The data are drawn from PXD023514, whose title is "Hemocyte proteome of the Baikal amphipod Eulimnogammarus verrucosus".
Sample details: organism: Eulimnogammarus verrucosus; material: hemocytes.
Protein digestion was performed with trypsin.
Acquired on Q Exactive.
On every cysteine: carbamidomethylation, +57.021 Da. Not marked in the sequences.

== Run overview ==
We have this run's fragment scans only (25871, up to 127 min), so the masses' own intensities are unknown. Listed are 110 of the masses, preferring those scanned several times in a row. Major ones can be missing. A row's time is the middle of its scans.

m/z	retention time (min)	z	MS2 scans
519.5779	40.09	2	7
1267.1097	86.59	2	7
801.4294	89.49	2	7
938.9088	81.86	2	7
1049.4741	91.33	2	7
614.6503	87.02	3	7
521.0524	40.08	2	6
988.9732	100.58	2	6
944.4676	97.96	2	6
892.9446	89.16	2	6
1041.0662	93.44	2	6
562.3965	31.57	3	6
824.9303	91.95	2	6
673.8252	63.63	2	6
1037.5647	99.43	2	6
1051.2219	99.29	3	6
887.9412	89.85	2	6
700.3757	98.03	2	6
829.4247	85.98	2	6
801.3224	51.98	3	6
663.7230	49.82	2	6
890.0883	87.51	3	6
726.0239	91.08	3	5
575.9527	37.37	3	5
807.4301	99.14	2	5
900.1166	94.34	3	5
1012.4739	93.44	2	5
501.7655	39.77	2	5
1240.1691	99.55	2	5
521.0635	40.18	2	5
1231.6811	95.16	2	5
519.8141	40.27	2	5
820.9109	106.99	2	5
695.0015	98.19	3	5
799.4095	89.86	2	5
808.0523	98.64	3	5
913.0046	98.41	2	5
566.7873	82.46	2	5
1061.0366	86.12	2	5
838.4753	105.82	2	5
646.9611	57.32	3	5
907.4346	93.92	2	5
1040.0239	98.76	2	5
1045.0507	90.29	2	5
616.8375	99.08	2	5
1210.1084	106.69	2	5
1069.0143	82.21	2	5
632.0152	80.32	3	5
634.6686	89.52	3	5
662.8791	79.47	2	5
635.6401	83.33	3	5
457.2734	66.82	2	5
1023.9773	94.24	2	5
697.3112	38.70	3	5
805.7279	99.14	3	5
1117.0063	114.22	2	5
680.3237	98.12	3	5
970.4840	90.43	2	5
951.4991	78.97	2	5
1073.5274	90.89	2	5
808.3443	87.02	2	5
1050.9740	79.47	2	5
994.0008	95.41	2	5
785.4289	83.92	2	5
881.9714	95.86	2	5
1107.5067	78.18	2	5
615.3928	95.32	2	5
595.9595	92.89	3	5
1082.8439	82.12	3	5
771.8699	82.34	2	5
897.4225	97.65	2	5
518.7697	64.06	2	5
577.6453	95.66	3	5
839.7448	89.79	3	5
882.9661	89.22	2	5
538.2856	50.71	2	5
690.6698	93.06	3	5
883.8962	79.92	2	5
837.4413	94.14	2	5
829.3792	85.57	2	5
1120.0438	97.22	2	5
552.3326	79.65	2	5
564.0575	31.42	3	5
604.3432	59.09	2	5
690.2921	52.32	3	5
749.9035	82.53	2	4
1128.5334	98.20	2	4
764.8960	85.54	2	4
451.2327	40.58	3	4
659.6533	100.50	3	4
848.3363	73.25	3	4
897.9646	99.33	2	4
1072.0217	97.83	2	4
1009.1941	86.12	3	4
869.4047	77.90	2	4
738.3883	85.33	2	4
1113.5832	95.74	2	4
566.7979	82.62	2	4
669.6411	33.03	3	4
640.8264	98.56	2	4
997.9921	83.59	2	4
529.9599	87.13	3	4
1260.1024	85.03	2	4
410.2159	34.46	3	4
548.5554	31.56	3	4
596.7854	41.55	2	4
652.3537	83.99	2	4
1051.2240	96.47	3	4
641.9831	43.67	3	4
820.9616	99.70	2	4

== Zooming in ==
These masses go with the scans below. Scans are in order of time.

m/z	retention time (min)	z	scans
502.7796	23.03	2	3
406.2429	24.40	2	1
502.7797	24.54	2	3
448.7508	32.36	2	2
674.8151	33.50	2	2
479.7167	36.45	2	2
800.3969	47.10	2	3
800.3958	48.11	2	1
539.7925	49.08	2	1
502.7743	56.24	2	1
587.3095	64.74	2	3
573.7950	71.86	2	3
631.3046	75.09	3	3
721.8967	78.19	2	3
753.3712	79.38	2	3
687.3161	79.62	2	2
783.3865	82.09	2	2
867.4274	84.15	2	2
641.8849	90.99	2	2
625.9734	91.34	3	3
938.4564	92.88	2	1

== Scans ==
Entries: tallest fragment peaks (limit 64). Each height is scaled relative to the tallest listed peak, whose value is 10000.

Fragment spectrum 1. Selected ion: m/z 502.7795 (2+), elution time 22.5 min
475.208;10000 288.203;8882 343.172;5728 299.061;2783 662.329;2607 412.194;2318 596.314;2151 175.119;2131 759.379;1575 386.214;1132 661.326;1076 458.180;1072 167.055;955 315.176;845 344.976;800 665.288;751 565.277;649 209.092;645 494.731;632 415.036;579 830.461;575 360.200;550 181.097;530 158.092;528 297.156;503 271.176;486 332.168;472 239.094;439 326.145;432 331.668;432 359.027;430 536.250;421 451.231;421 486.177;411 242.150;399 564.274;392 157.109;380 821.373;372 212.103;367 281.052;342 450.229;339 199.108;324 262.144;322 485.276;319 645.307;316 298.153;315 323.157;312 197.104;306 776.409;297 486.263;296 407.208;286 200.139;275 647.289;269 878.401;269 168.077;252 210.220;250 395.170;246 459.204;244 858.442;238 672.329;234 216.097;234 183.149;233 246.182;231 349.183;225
Peptide: NLRPDYVK
Confidence: 85%
Ions assigned: 200.14 a2 | 246.18 y2 | 596.31 b5 | 759.38 b6 | 858.44 b7

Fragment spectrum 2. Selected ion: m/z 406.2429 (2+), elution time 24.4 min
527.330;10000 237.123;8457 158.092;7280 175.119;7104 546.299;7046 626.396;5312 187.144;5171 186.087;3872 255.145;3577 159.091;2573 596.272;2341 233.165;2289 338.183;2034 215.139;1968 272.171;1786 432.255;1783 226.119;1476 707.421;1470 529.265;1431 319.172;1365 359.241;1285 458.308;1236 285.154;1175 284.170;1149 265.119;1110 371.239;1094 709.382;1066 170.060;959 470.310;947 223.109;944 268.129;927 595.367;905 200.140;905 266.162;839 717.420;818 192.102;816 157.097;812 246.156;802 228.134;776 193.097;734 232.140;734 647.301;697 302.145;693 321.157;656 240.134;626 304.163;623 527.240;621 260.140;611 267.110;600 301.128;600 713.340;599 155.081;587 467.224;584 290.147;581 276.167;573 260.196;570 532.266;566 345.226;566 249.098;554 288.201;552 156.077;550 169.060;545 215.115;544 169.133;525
Peptide: NAVGVVPR
Confidence: 99%
Ions assigned: 158.09 a2 | 169.06 b2-NH3 | 175.12 y1 | 186.09 b2 | 228.13 int AVG | 255.15 y2-NH3 | 268.13 b3-NH3 | 272.17 y2 | 285.15 b3 | 371.24 y3 | 470.31 y4 | 527.33 y5 | 626.40 y6

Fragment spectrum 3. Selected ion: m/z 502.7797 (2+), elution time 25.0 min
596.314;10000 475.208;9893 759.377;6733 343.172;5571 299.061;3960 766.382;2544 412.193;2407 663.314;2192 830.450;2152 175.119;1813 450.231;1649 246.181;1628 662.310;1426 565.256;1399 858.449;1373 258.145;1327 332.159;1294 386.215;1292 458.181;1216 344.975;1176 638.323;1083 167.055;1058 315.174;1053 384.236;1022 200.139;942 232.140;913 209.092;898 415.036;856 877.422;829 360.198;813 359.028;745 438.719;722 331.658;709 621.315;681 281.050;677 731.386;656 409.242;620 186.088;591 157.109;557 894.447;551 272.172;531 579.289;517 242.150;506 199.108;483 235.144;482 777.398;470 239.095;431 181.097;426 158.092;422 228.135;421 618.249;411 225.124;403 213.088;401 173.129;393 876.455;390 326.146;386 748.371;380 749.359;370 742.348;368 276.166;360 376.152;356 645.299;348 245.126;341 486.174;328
The same precursor as scan 1, but 3 min later. Recurring here: scan 1's b5, b6, b7 and y2.
Peptide: NLRPDYVK
Confidence: 90%
Ions assigned: 200.14 a2 | 228.14 b2 | 232.14 b4-H2O 2+ | 246.18 y2 | 376.15 int PDY | 384.24 b3 | 409.24 y3 | 579.29 b5-NH3 | 596.31 b5 | 621.32 y5 | 731.39 a6 | 742.35 b6-NH3 | 759.38 b6 | 830.45 a7 | 858.45 b7

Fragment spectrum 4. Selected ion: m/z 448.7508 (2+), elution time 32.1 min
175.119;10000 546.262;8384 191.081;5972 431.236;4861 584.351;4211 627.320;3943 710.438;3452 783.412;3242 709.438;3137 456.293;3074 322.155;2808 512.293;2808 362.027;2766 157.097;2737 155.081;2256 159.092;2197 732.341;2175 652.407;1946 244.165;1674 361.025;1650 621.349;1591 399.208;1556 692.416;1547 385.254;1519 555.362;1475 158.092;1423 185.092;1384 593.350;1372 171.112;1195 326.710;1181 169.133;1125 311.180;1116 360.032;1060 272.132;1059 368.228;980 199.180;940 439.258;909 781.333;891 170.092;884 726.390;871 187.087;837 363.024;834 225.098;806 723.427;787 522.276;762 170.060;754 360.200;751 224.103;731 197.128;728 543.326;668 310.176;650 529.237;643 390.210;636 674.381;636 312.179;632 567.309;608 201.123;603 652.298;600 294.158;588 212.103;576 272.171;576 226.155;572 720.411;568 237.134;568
Peptide: LGVDLSHR
Confidence: 99%
Ions assigned: 158.09 y1-NH3 | 171.11 b2 | 175.12 y1 | 312.18 y2 | 399.21 y3 | 512.29 y4 | 567.31 b6-H2O | 627.32 y5 | 726.39 y6 | 783.41 y7

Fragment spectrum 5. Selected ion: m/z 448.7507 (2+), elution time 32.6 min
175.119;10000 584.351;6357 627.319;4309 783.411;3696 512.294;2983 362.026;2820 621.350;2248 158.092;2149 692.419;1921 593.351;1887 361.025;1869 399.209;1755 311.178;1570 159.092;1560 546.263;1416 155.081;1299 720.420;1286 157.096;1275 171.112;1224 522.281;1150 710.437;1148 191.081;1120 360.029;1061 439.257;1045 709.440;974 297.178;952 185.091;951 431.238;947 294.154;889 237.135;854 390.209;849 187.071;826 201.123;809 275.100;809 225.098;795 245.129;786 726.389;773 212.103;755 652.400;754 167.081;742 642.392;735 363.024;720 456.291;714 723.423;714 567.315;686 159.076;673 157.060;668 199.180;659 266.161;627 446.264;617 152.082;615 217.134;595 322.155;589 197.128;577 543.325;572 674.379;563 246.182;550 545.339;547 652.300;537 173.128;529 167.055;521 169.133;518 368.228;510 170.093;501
Same precursor as scan 4. Recurring here: that scan's b2, y1, y3, y4, y5, y6 and y7.
Peptide: LGVDLSHR
Confidence: 99%
Ions assigned: 158.09 y1-NH3 | 171.11 b2 | 175.12 y1 | 399.21 y3 | 512.29 y4 | 567.32 b6-H2O | 627.32 y5 | 726.39 y6 | 783.41 y7

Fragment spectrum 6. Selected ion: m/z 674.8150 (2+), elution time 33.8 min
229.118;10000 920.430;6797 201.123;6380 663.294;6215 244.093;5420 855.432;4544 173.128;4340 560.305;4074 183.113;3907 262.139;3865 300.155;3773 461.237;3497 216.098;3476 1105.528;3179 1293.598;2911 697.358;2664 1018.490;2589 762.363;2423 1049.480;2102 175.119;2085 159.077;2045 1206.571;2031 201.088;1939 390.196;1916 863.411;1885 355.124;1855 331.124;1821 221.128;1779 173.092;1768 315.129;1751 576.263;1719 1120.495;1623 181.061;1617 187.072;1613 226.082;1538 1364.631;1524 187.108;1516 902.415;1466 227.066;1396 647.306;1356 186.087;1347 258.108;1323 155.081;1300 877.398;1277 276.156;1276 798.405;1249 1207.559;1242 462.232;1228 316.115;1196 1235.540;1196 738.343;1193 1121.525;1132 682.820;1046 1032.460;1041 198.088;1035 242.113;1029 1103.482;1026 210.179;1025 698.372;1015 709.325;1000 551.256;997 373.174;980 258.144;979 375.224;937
Peptide: LDSEGTVADANEK
Confidence: 95%
Ions assigned: 201.12 a2 | 229.12 b2 | 258.11 int ADA | 258.14 y2-H2O | 276.16 y2 | 315.13 int ANE | 373.17 y3-NH3 | 390.20 y3 | 461.24 y4 | 576.26 y5 | 647.31 y6 | 1103.48 y11-NH3 | 1235.54 y12

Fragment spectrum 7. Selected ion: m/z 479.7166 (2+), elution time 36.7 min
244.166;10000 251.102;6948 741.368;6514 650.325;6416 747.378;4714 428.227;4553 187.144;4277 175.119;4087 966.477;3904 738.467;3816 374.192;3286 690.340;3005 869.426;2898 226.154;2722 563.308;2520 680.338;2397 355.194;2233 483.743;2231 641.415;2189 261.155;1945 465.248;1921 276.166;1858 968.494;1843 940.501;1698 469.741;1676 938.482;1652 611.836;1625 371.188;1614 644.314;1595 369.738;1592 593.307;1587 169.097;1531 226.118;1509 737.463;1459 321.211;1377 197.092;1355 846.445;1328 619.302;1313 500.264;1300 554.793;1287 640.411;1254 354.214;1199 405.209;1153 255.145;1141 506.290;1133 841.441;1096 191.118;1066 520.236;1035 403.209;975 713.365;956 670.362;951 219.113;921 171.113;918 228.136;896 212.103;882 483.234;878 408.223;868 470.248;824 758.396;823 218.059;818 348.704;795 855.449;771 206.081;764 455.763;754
Peptide: DYSQGFGGK
Confidence: 90%
Ions assigned: 251.10 a2 | 261.16 y3 | 408.22 y4 | 465.25 y5 | 593.31 y6 | 680.34 y7

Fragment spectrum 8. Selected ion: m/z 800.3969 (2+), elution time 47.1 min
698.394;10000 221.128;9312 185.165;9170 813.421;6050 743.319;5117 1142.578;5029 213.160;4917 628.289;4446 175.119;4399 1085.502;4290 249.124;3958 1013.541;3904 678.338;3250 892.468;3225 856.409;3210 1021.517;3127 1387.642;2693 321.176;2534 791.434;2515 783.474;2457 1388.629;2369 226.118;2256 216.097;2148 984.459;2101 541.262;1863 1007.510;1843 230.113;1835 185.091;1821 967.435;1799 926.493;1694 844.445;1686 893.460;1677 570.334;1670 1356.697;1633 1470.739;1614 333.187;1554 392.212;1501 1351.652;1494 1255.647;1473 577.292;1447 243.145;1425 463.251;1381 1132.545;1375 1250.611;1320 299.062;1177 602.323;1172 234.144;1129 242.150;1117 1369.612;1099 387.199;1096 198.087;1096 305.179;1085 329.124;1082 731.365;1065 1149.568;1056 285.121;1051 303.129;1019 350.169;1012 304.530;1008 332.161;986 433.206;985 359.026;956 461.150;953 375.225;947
Peptide: TFTTQETLTNASSAK
Confidence: 99%
Ions assigned: 221.13 a2 | 249.12 b2 | 305.18 y3 | 332.16 b3-H2O | 350.17 b3 | 392.21 y4 | 433.21 b4-H2O | 463.25 y5 | 577.29 y6 | 678.34 y7 | 791.43 y8 | 892.47 y9 | 1021.52 y10 | 1132.55 y11-NH3 | 1149.57 y11 | 1250.61 y12 | 1351.65 y13

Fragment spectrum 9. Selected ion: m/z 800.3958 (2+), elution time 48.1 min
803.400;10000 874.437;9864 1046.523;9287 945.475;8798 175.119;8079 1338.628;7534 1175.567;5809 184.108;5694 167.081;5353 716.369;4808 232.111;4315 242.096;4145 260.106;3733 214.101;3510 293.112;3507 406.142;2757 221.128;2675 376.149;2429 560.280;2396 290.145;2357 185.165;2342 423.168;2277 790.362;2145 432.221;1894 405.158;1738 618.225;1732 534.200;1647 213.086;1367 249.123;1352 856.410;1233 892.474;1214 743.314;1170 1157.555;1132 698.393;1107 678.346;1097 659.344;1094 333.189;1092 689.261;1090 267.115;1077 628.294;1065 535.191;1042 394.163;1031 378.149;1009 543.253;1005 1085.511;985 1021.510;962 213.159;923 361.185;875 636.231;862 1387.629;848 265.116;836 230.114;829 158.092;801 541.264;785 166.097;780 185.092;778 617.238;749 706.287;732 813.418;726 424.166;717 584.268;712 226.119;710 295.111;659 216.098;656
Same precursor as scan 8. The peaks in common include that scan's b2, y7, y9 and y10.
Peptide: TFTTQETLTNASSAK
Confidence: 60%
Ions assigned: 221.13 a2 | 249.12 b2 | 678.35 y7 | 892.47 y9 | 1021.51 y10

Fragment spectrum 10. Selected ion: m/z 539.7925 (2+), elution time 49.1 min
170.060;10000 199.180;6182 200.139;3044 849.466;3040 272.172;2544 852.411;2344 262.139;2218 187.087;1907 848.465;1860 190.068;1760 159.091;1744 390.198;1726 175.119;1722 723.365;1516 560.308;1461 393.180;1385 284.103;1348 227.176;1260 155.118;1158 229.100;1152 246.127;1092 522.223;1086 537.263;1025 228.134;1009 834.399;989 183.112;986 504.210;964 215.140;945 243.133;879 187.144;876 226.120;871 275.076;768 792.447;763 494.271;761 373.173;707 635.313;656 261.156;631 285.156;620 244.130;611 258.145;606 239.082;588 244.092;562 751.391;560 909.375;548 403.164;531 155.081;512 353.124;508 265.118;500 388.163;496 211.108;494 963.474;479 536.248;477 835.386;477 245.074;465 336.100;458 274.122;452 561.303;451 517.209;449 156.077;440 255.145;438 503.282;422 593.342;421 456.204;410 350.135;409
Peptide: LLEYGLNEK
Confidence: 99%
Ions assigned: 199.18 a2 | 227.18 b2 | 258.15 y2-H2O | 285.16 int GLN | 350.14 int EYG | 373.17 y3-NH3 | 390.20 y3 | 503.28 y4 | 560.31 y5 | 723.37 y6 | 834.40 y7-H2O | 835.39 y7-NH3 | 852.41 y7

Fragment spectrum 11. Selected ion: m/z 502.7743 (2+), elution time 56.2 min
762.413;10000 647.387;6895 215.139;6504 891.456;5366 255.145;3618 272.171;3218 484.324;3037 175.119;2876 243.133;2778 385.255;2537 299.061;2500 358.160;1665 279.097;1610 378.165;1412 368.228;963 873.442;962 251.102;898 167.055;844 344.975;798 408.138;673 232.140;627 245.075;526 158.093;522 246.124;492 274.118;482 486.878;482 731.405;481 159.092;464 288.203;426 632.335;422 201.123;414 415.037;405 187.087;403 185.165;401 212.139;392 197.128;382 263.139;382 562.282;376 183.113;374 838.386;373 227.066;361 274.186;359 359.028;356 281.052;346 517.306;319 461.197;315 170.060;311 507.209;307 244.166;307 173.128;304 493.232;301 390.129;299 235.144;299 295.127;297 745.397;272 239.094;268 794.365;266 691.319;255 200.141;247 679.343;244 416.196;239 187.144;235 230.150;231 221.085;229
Peptide: IEDYVLPR
Confidence: 99%
Ions assigned: 158.09 y1-NH3 | 175.12 y1 | 215.14 a2 | 227.07 int ED-H2O | 235.14 int YV-CO | 243.13 b2 | 245.08 int ED | 251.10 int DY-CO | 255.15 y2-NH3 | 263.14 int YV | 272.17 y2 | 279.10 int DY | 358.16 b3 | 368.23 y3-NH3 | 378.17 int DYV | 385.26 y3 | 390.13 int EDY-H2O | 408.14 int EDY | 484.32 y4 | 507.21 int EDYV | 647.39 y5 | 762.41 y6 | 873.44 y7-H2O | 891.46 y7

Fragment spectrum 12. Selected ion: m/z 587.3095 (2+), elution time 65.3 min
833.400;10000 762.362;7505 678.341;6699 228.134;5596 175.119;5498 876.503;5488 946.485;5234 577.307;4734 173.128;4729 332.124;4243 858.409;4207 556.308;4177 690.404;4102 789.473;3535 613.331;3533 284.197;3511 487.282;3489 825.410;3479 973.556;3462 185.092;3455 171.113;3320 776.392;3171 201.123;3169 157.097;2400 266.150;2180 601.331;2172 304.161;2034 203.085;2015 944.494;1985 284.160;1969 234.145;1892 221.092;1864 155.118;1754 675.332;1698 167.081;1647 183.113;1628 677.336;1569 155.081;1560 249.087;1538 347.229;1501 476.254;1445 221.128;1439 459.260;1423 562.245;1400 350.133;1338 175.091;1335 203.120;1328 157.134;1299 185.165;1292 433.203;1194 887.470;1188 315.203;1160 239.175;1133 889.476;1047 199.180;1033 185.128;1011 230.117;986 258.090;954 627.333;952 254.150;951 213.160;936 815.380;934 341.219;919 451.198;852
Peptide: AGVLASLEEER
Confidence: 99%
Ions assigned: 175.12 y1 | 228.13 b3 | 284.20 int VLA | 304.16 y2 | 341.22 b4 | 433.20 y3 | 562.25 y4 | 675.33 y5 | 762.36 y6 | 833.40 y7 | 946.49 y8

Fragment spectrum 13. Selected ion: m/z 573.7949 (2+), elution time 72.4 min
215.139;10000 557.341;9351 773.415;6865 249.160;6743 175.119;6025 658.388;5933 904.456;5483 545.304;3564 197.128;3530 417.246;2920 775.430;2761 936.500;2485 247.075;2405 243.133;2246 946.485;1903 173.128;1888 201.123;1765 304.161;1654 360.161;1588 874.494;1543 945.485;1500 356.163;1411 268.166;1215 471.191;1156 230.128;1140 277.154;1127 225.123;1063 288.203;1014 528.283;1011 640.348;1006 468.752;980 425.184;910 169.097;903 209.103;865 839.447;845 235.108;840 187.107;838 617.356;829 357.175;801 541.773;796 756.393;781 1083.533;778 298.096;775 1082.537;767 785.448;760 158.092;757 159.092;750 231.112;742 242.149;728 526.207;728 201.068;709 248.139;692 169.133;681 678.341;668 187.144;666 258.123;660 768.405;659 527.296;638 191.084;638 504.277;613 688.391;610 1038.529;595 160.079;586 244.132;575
Peptide: ELMDLQLER
Confidence: 99%
Ions assigned: 158.09 y1-NH3 | 175.12 y1 | 215.14 a2 | 225.12 b2-H2O | 242.15 int LQ | 243.13 b2 | 247.08 int MD | 304.16 y2 | 356.16 b3-H2O | 357.18 int DLQ | 360.16 int LMD | 417.25 y3 | 471.19 b4-H2O | 527.30 y4-H2O | 528.28 y4-NH3 | 545.30 y4 | 658.39 y5 | 756.39 y6-NH3 | 773.42 y6 | 904.46 y7

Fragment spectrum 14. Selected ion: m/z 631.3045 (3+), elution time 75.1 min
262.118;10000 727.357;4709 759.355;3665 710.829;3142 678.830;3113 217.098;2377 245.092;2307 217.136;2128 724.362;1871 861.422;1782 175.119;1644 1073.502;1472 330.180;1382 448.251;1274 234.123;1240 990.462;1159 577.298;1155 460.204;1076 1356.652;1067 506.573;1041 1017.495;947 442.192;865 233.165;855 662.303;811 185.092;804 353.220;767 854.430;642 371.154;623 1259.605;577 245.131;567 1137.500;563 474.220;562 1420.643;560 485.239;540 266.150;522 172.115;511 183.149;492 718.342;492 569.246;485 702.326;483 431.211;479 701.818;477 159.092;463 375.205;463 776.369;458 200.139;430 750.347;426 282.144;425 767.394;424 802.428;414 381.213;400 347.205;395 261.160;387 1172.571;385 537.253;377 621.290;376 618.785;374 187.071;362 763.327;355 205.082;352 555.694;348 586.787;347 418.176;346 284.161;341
Peptide: FNLPPSVM(ox)EHFETATR
Confidence: 99%
Ions assigned: 175.12 y1 | 185.09 int PS | 234.12 a2 | 245.09 b2-NH3 | 262.12 b2 | 266.15 int PSV-H2O | 282.14 int PPS | 284.16 int PSV | 330.18 y3-NH3 | 347.21 y3 | 375.21 b3 | 381.21 int PPSV | 431.21 y7 2+ | 448.25 y4 | 506.57 y13 3+ | 577.30 y5 | 586.79 y10-CH4SO 2+ | 618.79 y10 2+ | 662.30 y11 2+ | 678.83 y12-CH4SO 2+ | 701.82 y12-H2O 2+ | 702.33 y12-H2O 2+ isotope | 710.83 y12 2+ | 724.36 y6 | 727.36 y13-CH4SO 2+ | 750.35 y13-H2O 2+ | 759.36 y13 2+ | 861.42 y7 | 990.46 y8 | 1073.50 y9-CH4SO | 1137.50 y9 | 1172.57 y10-CH4SO | 1259.61 y11-CH4SO | 1356.65 y12-CH4SO | 1420.64 y12

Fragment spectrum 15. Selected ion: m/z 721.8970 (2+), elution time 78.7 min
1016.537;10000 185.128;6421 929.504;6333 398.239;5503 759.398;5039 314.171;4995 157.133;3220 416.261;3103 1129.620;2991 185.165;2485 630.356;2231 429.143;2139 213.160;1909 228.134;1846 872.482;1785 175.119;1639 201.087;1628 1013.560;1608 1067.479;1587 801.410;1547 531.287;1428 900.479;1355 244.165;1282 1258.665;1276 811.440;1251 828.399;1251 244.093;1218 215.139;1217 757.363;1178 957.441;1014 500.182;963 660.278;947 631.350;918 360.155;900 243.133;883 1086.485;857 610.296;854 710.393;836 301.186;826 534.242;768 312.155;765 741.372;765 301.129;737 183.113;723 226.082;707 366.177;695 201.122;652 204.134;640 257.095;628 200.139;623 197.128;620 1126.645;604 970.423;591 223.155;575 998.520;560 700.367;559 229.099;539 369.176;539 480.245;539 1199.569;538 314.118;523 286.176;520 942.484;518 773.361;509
Peptide: LAELSGIEVDQIR
Confidence: 99%
Ions assigned: 157.13 a2 | 175.12 y1 | 183.11 int LS-H2O | 185.13 b2 | 201.09 int AE | 201.12 int LS | 215.14 int EL-CO | 243.13 int EL | 244.09 int DQ | 286.18 a3 | 314.17 b3 | 416.26 y3 | 531.29 y4 | 630.36 y5 | 759.40 y6 | 872.48 y7 | 929.50 y8 | 998.52 y9-H2O | 1016.54 y9 | 1129.62 y10 | 1258.67 y11

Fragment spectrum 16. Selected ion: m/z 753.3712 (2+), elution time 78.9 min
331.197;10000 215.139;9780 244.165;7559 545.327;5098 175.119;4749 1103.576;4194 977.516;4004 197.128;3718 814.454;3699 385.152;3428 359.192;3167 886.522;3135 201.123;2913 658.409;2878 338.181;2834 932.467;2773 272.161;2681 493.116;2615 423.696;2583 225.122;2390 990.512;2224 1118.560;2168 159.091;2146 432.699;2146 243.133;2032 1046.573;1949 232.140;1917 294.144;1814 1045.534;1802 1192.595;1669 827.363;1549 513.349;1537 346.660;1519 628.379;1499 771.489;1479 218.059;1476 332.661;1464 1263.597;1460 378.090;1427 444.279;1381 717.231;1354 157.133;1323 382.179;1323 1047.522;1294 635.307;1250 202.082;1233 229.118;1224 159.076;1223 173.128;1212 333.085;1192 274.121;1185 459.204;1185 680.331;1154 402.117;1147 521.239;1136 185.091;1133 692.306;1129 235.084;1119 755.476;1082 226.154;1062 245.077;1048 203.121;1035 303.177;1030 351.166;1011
Peptide: ELCGCDLLTISPK
Confidence: 99%
Ions assigned: 173.13 int IS-CO | 185.09 int SP | 201.12 int IS | 215.14 a2 | 218.06 int CG | 225.12 b2-H2O | 226.15 y2-H2O | 229.12 int DL | 243.13 b2 | 244.17 y2 | 274.12 int LC | 331.20 y3 | 333.09 int GCD | 378.09 int CGC | 385.15 b3-H2O | 444.28 y4 | 493.12 int CGCD | 545.33 y5 | 658.41 y6 | 680.33 y12-NH3 2+ | 717.23 b6-H2O | 771.49 y7 | 886.52 y8 | 1103.58 y10 | 1263.60 y11

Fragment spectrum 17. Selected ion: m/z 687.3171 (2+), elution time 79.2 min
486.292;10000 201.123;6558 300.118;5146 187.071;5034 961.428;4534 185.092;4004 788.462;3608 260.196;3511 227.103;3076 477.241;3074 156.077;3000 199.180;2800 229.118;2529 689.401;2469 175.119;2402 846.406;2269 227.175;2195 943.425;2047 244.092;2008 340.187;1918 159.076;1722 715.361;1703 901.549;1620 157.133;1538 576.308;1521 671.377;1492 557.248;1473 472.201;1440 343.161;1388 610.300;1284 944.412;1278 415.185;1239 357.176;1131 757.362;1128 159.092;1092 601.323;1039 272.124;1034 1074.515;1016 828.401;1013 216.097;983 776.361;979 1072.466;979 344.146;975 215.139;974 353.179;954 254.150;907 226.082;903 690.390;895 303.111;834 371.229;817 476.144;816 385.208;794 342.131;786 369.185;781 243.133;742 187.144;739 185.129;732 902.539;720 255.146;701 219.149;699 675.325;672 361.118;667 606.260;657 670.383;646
Peptide: (ac)-AADIDMNDPELK
Confidence: 99%
Ions assigned: 185.09 b2 | 260.20 y2 | 272.12 a3 | 300.12 b3 | 340.19 int PEL | 342.13 int DPE | 344.15 int DID | 361.12 int DMN | 371.23 y3-H2O | 415.19 int ADID | 476.14 int DMND | 486.29 y4 | 601.32 y5 | 715.36 y6 | 846.41 y7 | 943.43 y8-H2O | 961.43 y8 | 1074.52 y9

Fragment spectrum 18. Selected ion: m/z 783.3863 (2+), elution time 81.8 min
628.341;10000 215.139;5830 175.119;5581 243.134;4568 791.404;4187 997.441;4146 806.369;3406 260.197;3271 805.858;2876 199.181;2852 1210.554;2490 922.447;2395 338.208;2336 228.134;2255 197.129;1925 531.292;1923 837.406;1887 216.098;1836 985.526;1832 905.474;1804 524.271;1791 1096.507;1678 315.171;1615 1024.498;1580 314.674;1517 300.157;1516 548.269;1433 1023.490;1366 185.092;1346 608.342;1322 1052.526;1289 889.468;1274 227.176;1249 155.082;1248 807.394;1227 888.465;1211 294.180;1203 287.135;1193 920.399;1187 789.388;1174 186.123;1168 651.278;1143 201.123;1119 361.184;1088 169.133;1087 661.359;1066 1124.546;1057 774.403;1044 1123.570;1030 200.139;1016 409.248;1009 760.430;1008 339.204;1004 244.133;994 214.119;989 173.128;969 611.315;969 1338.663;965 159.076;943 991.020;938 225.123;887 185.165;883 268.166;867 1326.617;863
Peptide: ELINVCNDNSLFK
Confidence: 99%
Ions assigned: 215.14 a2 | 225.12 b2-H2O | 243.13 b2 | 294.18 y2 | 338.21 b3-H2O | 608.34 y5 | 837.41 y7 | 997.44 y8 | 1096.51 y9 | 1210.55 y10

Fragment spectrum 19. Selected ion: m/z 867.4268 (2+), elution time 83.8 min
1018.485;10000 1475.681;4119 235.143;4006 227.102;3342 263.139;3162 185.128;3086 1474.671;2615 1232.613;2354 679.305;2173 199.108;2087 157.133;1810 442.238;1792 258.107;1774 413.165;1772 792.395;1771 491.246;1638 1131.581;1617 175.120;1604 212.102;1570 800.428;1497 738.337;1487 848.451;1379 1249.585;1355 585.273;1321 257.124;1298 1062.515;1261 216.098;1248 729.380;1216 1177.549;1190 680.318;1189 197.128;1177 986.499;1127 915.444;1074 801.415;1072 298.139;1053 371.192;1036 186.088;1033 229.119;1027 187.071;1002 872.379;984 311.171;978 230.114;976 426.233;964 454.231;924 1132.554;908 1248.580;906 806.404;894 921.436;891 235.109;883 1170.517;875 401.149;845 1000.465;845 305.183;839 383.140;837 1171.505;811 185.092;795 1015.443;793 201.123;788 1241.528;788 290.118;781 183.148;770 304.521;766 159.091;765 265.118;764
Peptide: IAEGMTLPELGMTQDK
Confidence: 99%
Ions assigned: 157.13 a2 | 185.13 b2 | 258.11 int AEG | 290.12 int GMT | 371.19 b4 | 491.25 y4 | 585.27 b6-H2O | 679.31 y6 | 792.40 y7 | 921.44 y8 | 1000.47 y9-H2O | 1018.49 y9 | 1131.58 y10 | 1232.61 y11

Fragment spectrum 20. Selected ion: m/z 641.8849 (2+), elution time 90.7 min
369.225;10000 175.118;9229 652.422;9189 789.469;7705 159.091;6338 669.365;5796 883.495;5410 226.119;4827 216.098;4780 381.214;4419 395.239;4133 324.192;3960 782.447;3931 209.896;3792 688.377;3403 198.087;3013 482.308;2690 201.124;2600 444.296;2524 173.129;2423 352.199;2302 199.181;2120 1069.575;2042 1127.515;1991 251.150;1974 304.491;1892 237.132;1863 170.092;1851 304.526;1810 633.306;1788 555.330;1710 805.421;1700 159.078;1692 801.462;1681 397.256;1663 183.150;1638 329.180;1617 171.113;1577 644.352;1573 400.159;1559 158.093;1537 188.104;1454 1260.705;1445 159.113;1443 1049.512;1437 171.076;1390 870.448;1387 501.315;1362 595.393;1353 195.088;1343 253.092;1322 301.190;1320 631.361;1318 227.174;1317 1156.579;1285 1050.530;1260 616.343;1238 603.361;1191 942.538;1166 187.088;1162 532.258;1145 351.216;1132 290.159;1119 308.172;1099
Peptide: (pyro)-QVLGIHGLIPPR
Confidence: 99%
Ions assigned: 158.09 y1-NH3 | 175.12 y1 | 308.17 int GIH | 324.19 b3 | 351.22 y3-H2O | 352.20 y3-NH3 | 369.23 y3 | 381.21 b4 | 395.24 y7 2+ | 482.31 y4 | 595.39 y5 | 603.36 a6 | 631.36 b6 | 652.42 y6 | 688.38 b7 | 789.47 y7 | 801.46 b8

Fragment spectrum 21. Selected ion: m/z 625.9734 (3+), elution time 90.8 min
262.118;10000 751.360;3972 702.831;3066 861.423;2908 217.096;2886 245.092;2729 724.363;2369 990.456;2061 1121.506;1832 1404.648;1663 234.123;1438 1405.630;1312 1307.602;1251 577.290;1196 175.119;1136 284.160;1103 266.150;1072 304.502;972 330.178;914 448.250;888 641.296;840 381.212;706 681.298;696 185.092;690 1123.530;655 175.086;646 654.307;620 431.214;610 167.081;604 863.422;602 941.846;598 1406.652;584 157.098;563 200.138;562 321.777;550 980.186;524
Relative to scan 14, this peptide measures about 15.99 Da lighter. Shared peaks include scan 14's b2, y1, y4, y5, y6, y7, y7 2+ and y8. Shifted by that mass, divided by the ion's charge: that scan's y9 to 1121.51, y11 2+ to 654.31, y12 to 1404.65, y12 2+ to 702.83, y13 2+ to 751.36.
Peptide: FNLPPSVMEHFETATR
Confidence: 99%
Ions assigned: 157.10 int PS-CO | 167.08 int PS-H2O | 175.12 y1 | 185.09 int PS | 234.12 a2 | 245.09 b2-NH3 | 262.12 b2 | 266.15 int PSV-H2O | 284.16 int PSV | 330.18 y3-NH3 | 381.21 int PPSV | 431.21 y7 2+ | 448.25 y4 | 577.29 y5 | 641.30 int PPSVME | 654.31 y11 2+ | 681.30 int PSVMEH | 702.83 y12 2+ | 724.36 y6 | 751.36 y13 2+ | 861.42 y7 | 990.46 y8 | 1121.51 y9 | 1307.60 y11 | 1404.65 y12

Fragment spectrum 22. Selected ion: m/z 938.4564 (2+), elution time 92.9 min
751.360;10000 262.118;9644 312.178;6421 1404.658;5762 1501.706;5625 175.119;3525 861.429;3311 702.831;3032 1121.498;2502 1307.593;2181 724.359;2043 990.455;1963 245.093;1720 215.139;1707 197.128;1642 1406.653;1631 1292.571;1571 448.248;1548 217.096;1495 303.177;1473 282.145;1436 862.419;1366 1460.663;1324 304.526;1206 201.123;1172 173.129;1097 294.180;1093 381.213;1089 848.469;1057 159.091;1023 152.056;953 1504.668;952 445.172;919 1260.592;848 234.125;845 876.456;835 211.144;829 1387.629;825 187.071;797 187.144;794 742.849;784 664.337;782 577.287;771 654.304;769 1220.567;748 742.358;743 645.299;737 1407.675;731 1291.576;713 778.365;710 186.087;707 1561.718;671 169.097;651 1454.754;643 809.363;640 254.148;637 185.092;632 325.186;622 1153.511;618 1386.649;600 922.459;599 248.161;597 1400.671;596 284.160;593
Same neutral mass as scan 21, in a different charge state, but 2 min later. The peaks in common include scan 21's y7, y8, y9, y11, y11 2+, y12, y12 2+ and y13 2+.
Peptide: FNLPPSVMEHFETATR
Confidence: 99%
Ions assigned: 175.12 y1 | 185.09 int PS | 211.14 int LP | 234.13 a2 | 245.09 b2-NH3 | 262.12 b2 | 282.15 int PPS | 284.16 int PSV | 325.19 int NLP | 381.21 int PPSV | 448.25 y4 | 577.29 y5 | 645.30 y11-H2O 2+ | 654.30 y11 2+ | 702.83 y12 2+ | 724.36 y6 | 742.36 y13-H2O 2+ | 742.85 y13-NH3 2+ | 751.36 y13 2+ | 861.43 y7 | 990.46 y8 | 1121.50 y9 | 1220.57 y10 | 1307.59 y11 | 1386.65 y12-H2O | 1387.63 y12-NH3 | 1404.66 y12 | 1501.71 y13

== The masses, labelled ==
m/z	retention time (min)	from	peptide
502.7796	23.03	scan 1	NLRPDYVK
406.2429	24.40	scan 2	NAVGVVPR
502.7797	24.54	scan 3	NLRPDYVK
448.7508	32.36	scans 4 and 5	LGVDLSHR
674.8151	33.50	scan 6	LDSEGTVADANEK
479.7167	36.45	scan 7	DYSQGFGGK
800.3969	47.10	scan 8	TFTTQETLTNASSAK
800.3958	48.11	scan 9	TFTTQETLTNASSAK (uncertain)
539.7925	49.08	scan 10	LLEYGLNEK
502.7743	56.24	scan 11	IEDYVLPR
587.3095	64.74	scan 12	AGVLASLEEER
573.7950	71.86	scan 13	ELMDLQLER
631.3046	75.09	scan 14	FNLPPSVM(ox)EHFETATR
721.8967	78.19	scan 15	LAELSGIEVDQIR
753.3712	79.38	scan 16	ELCGCDLLTISPK
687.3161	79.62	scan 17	(ac)-AADIDMNDPELK
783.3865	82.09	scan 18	ELINVCNDNSLFK
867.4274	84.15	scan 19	IAEGMTLPELGMTQDK
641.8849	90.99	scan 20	(pyro)-QVLGIHGLIPPR
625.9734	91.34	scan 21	FNLPPSVMEHFETATR
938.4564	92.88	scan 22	FNLPPSVMEHFETATR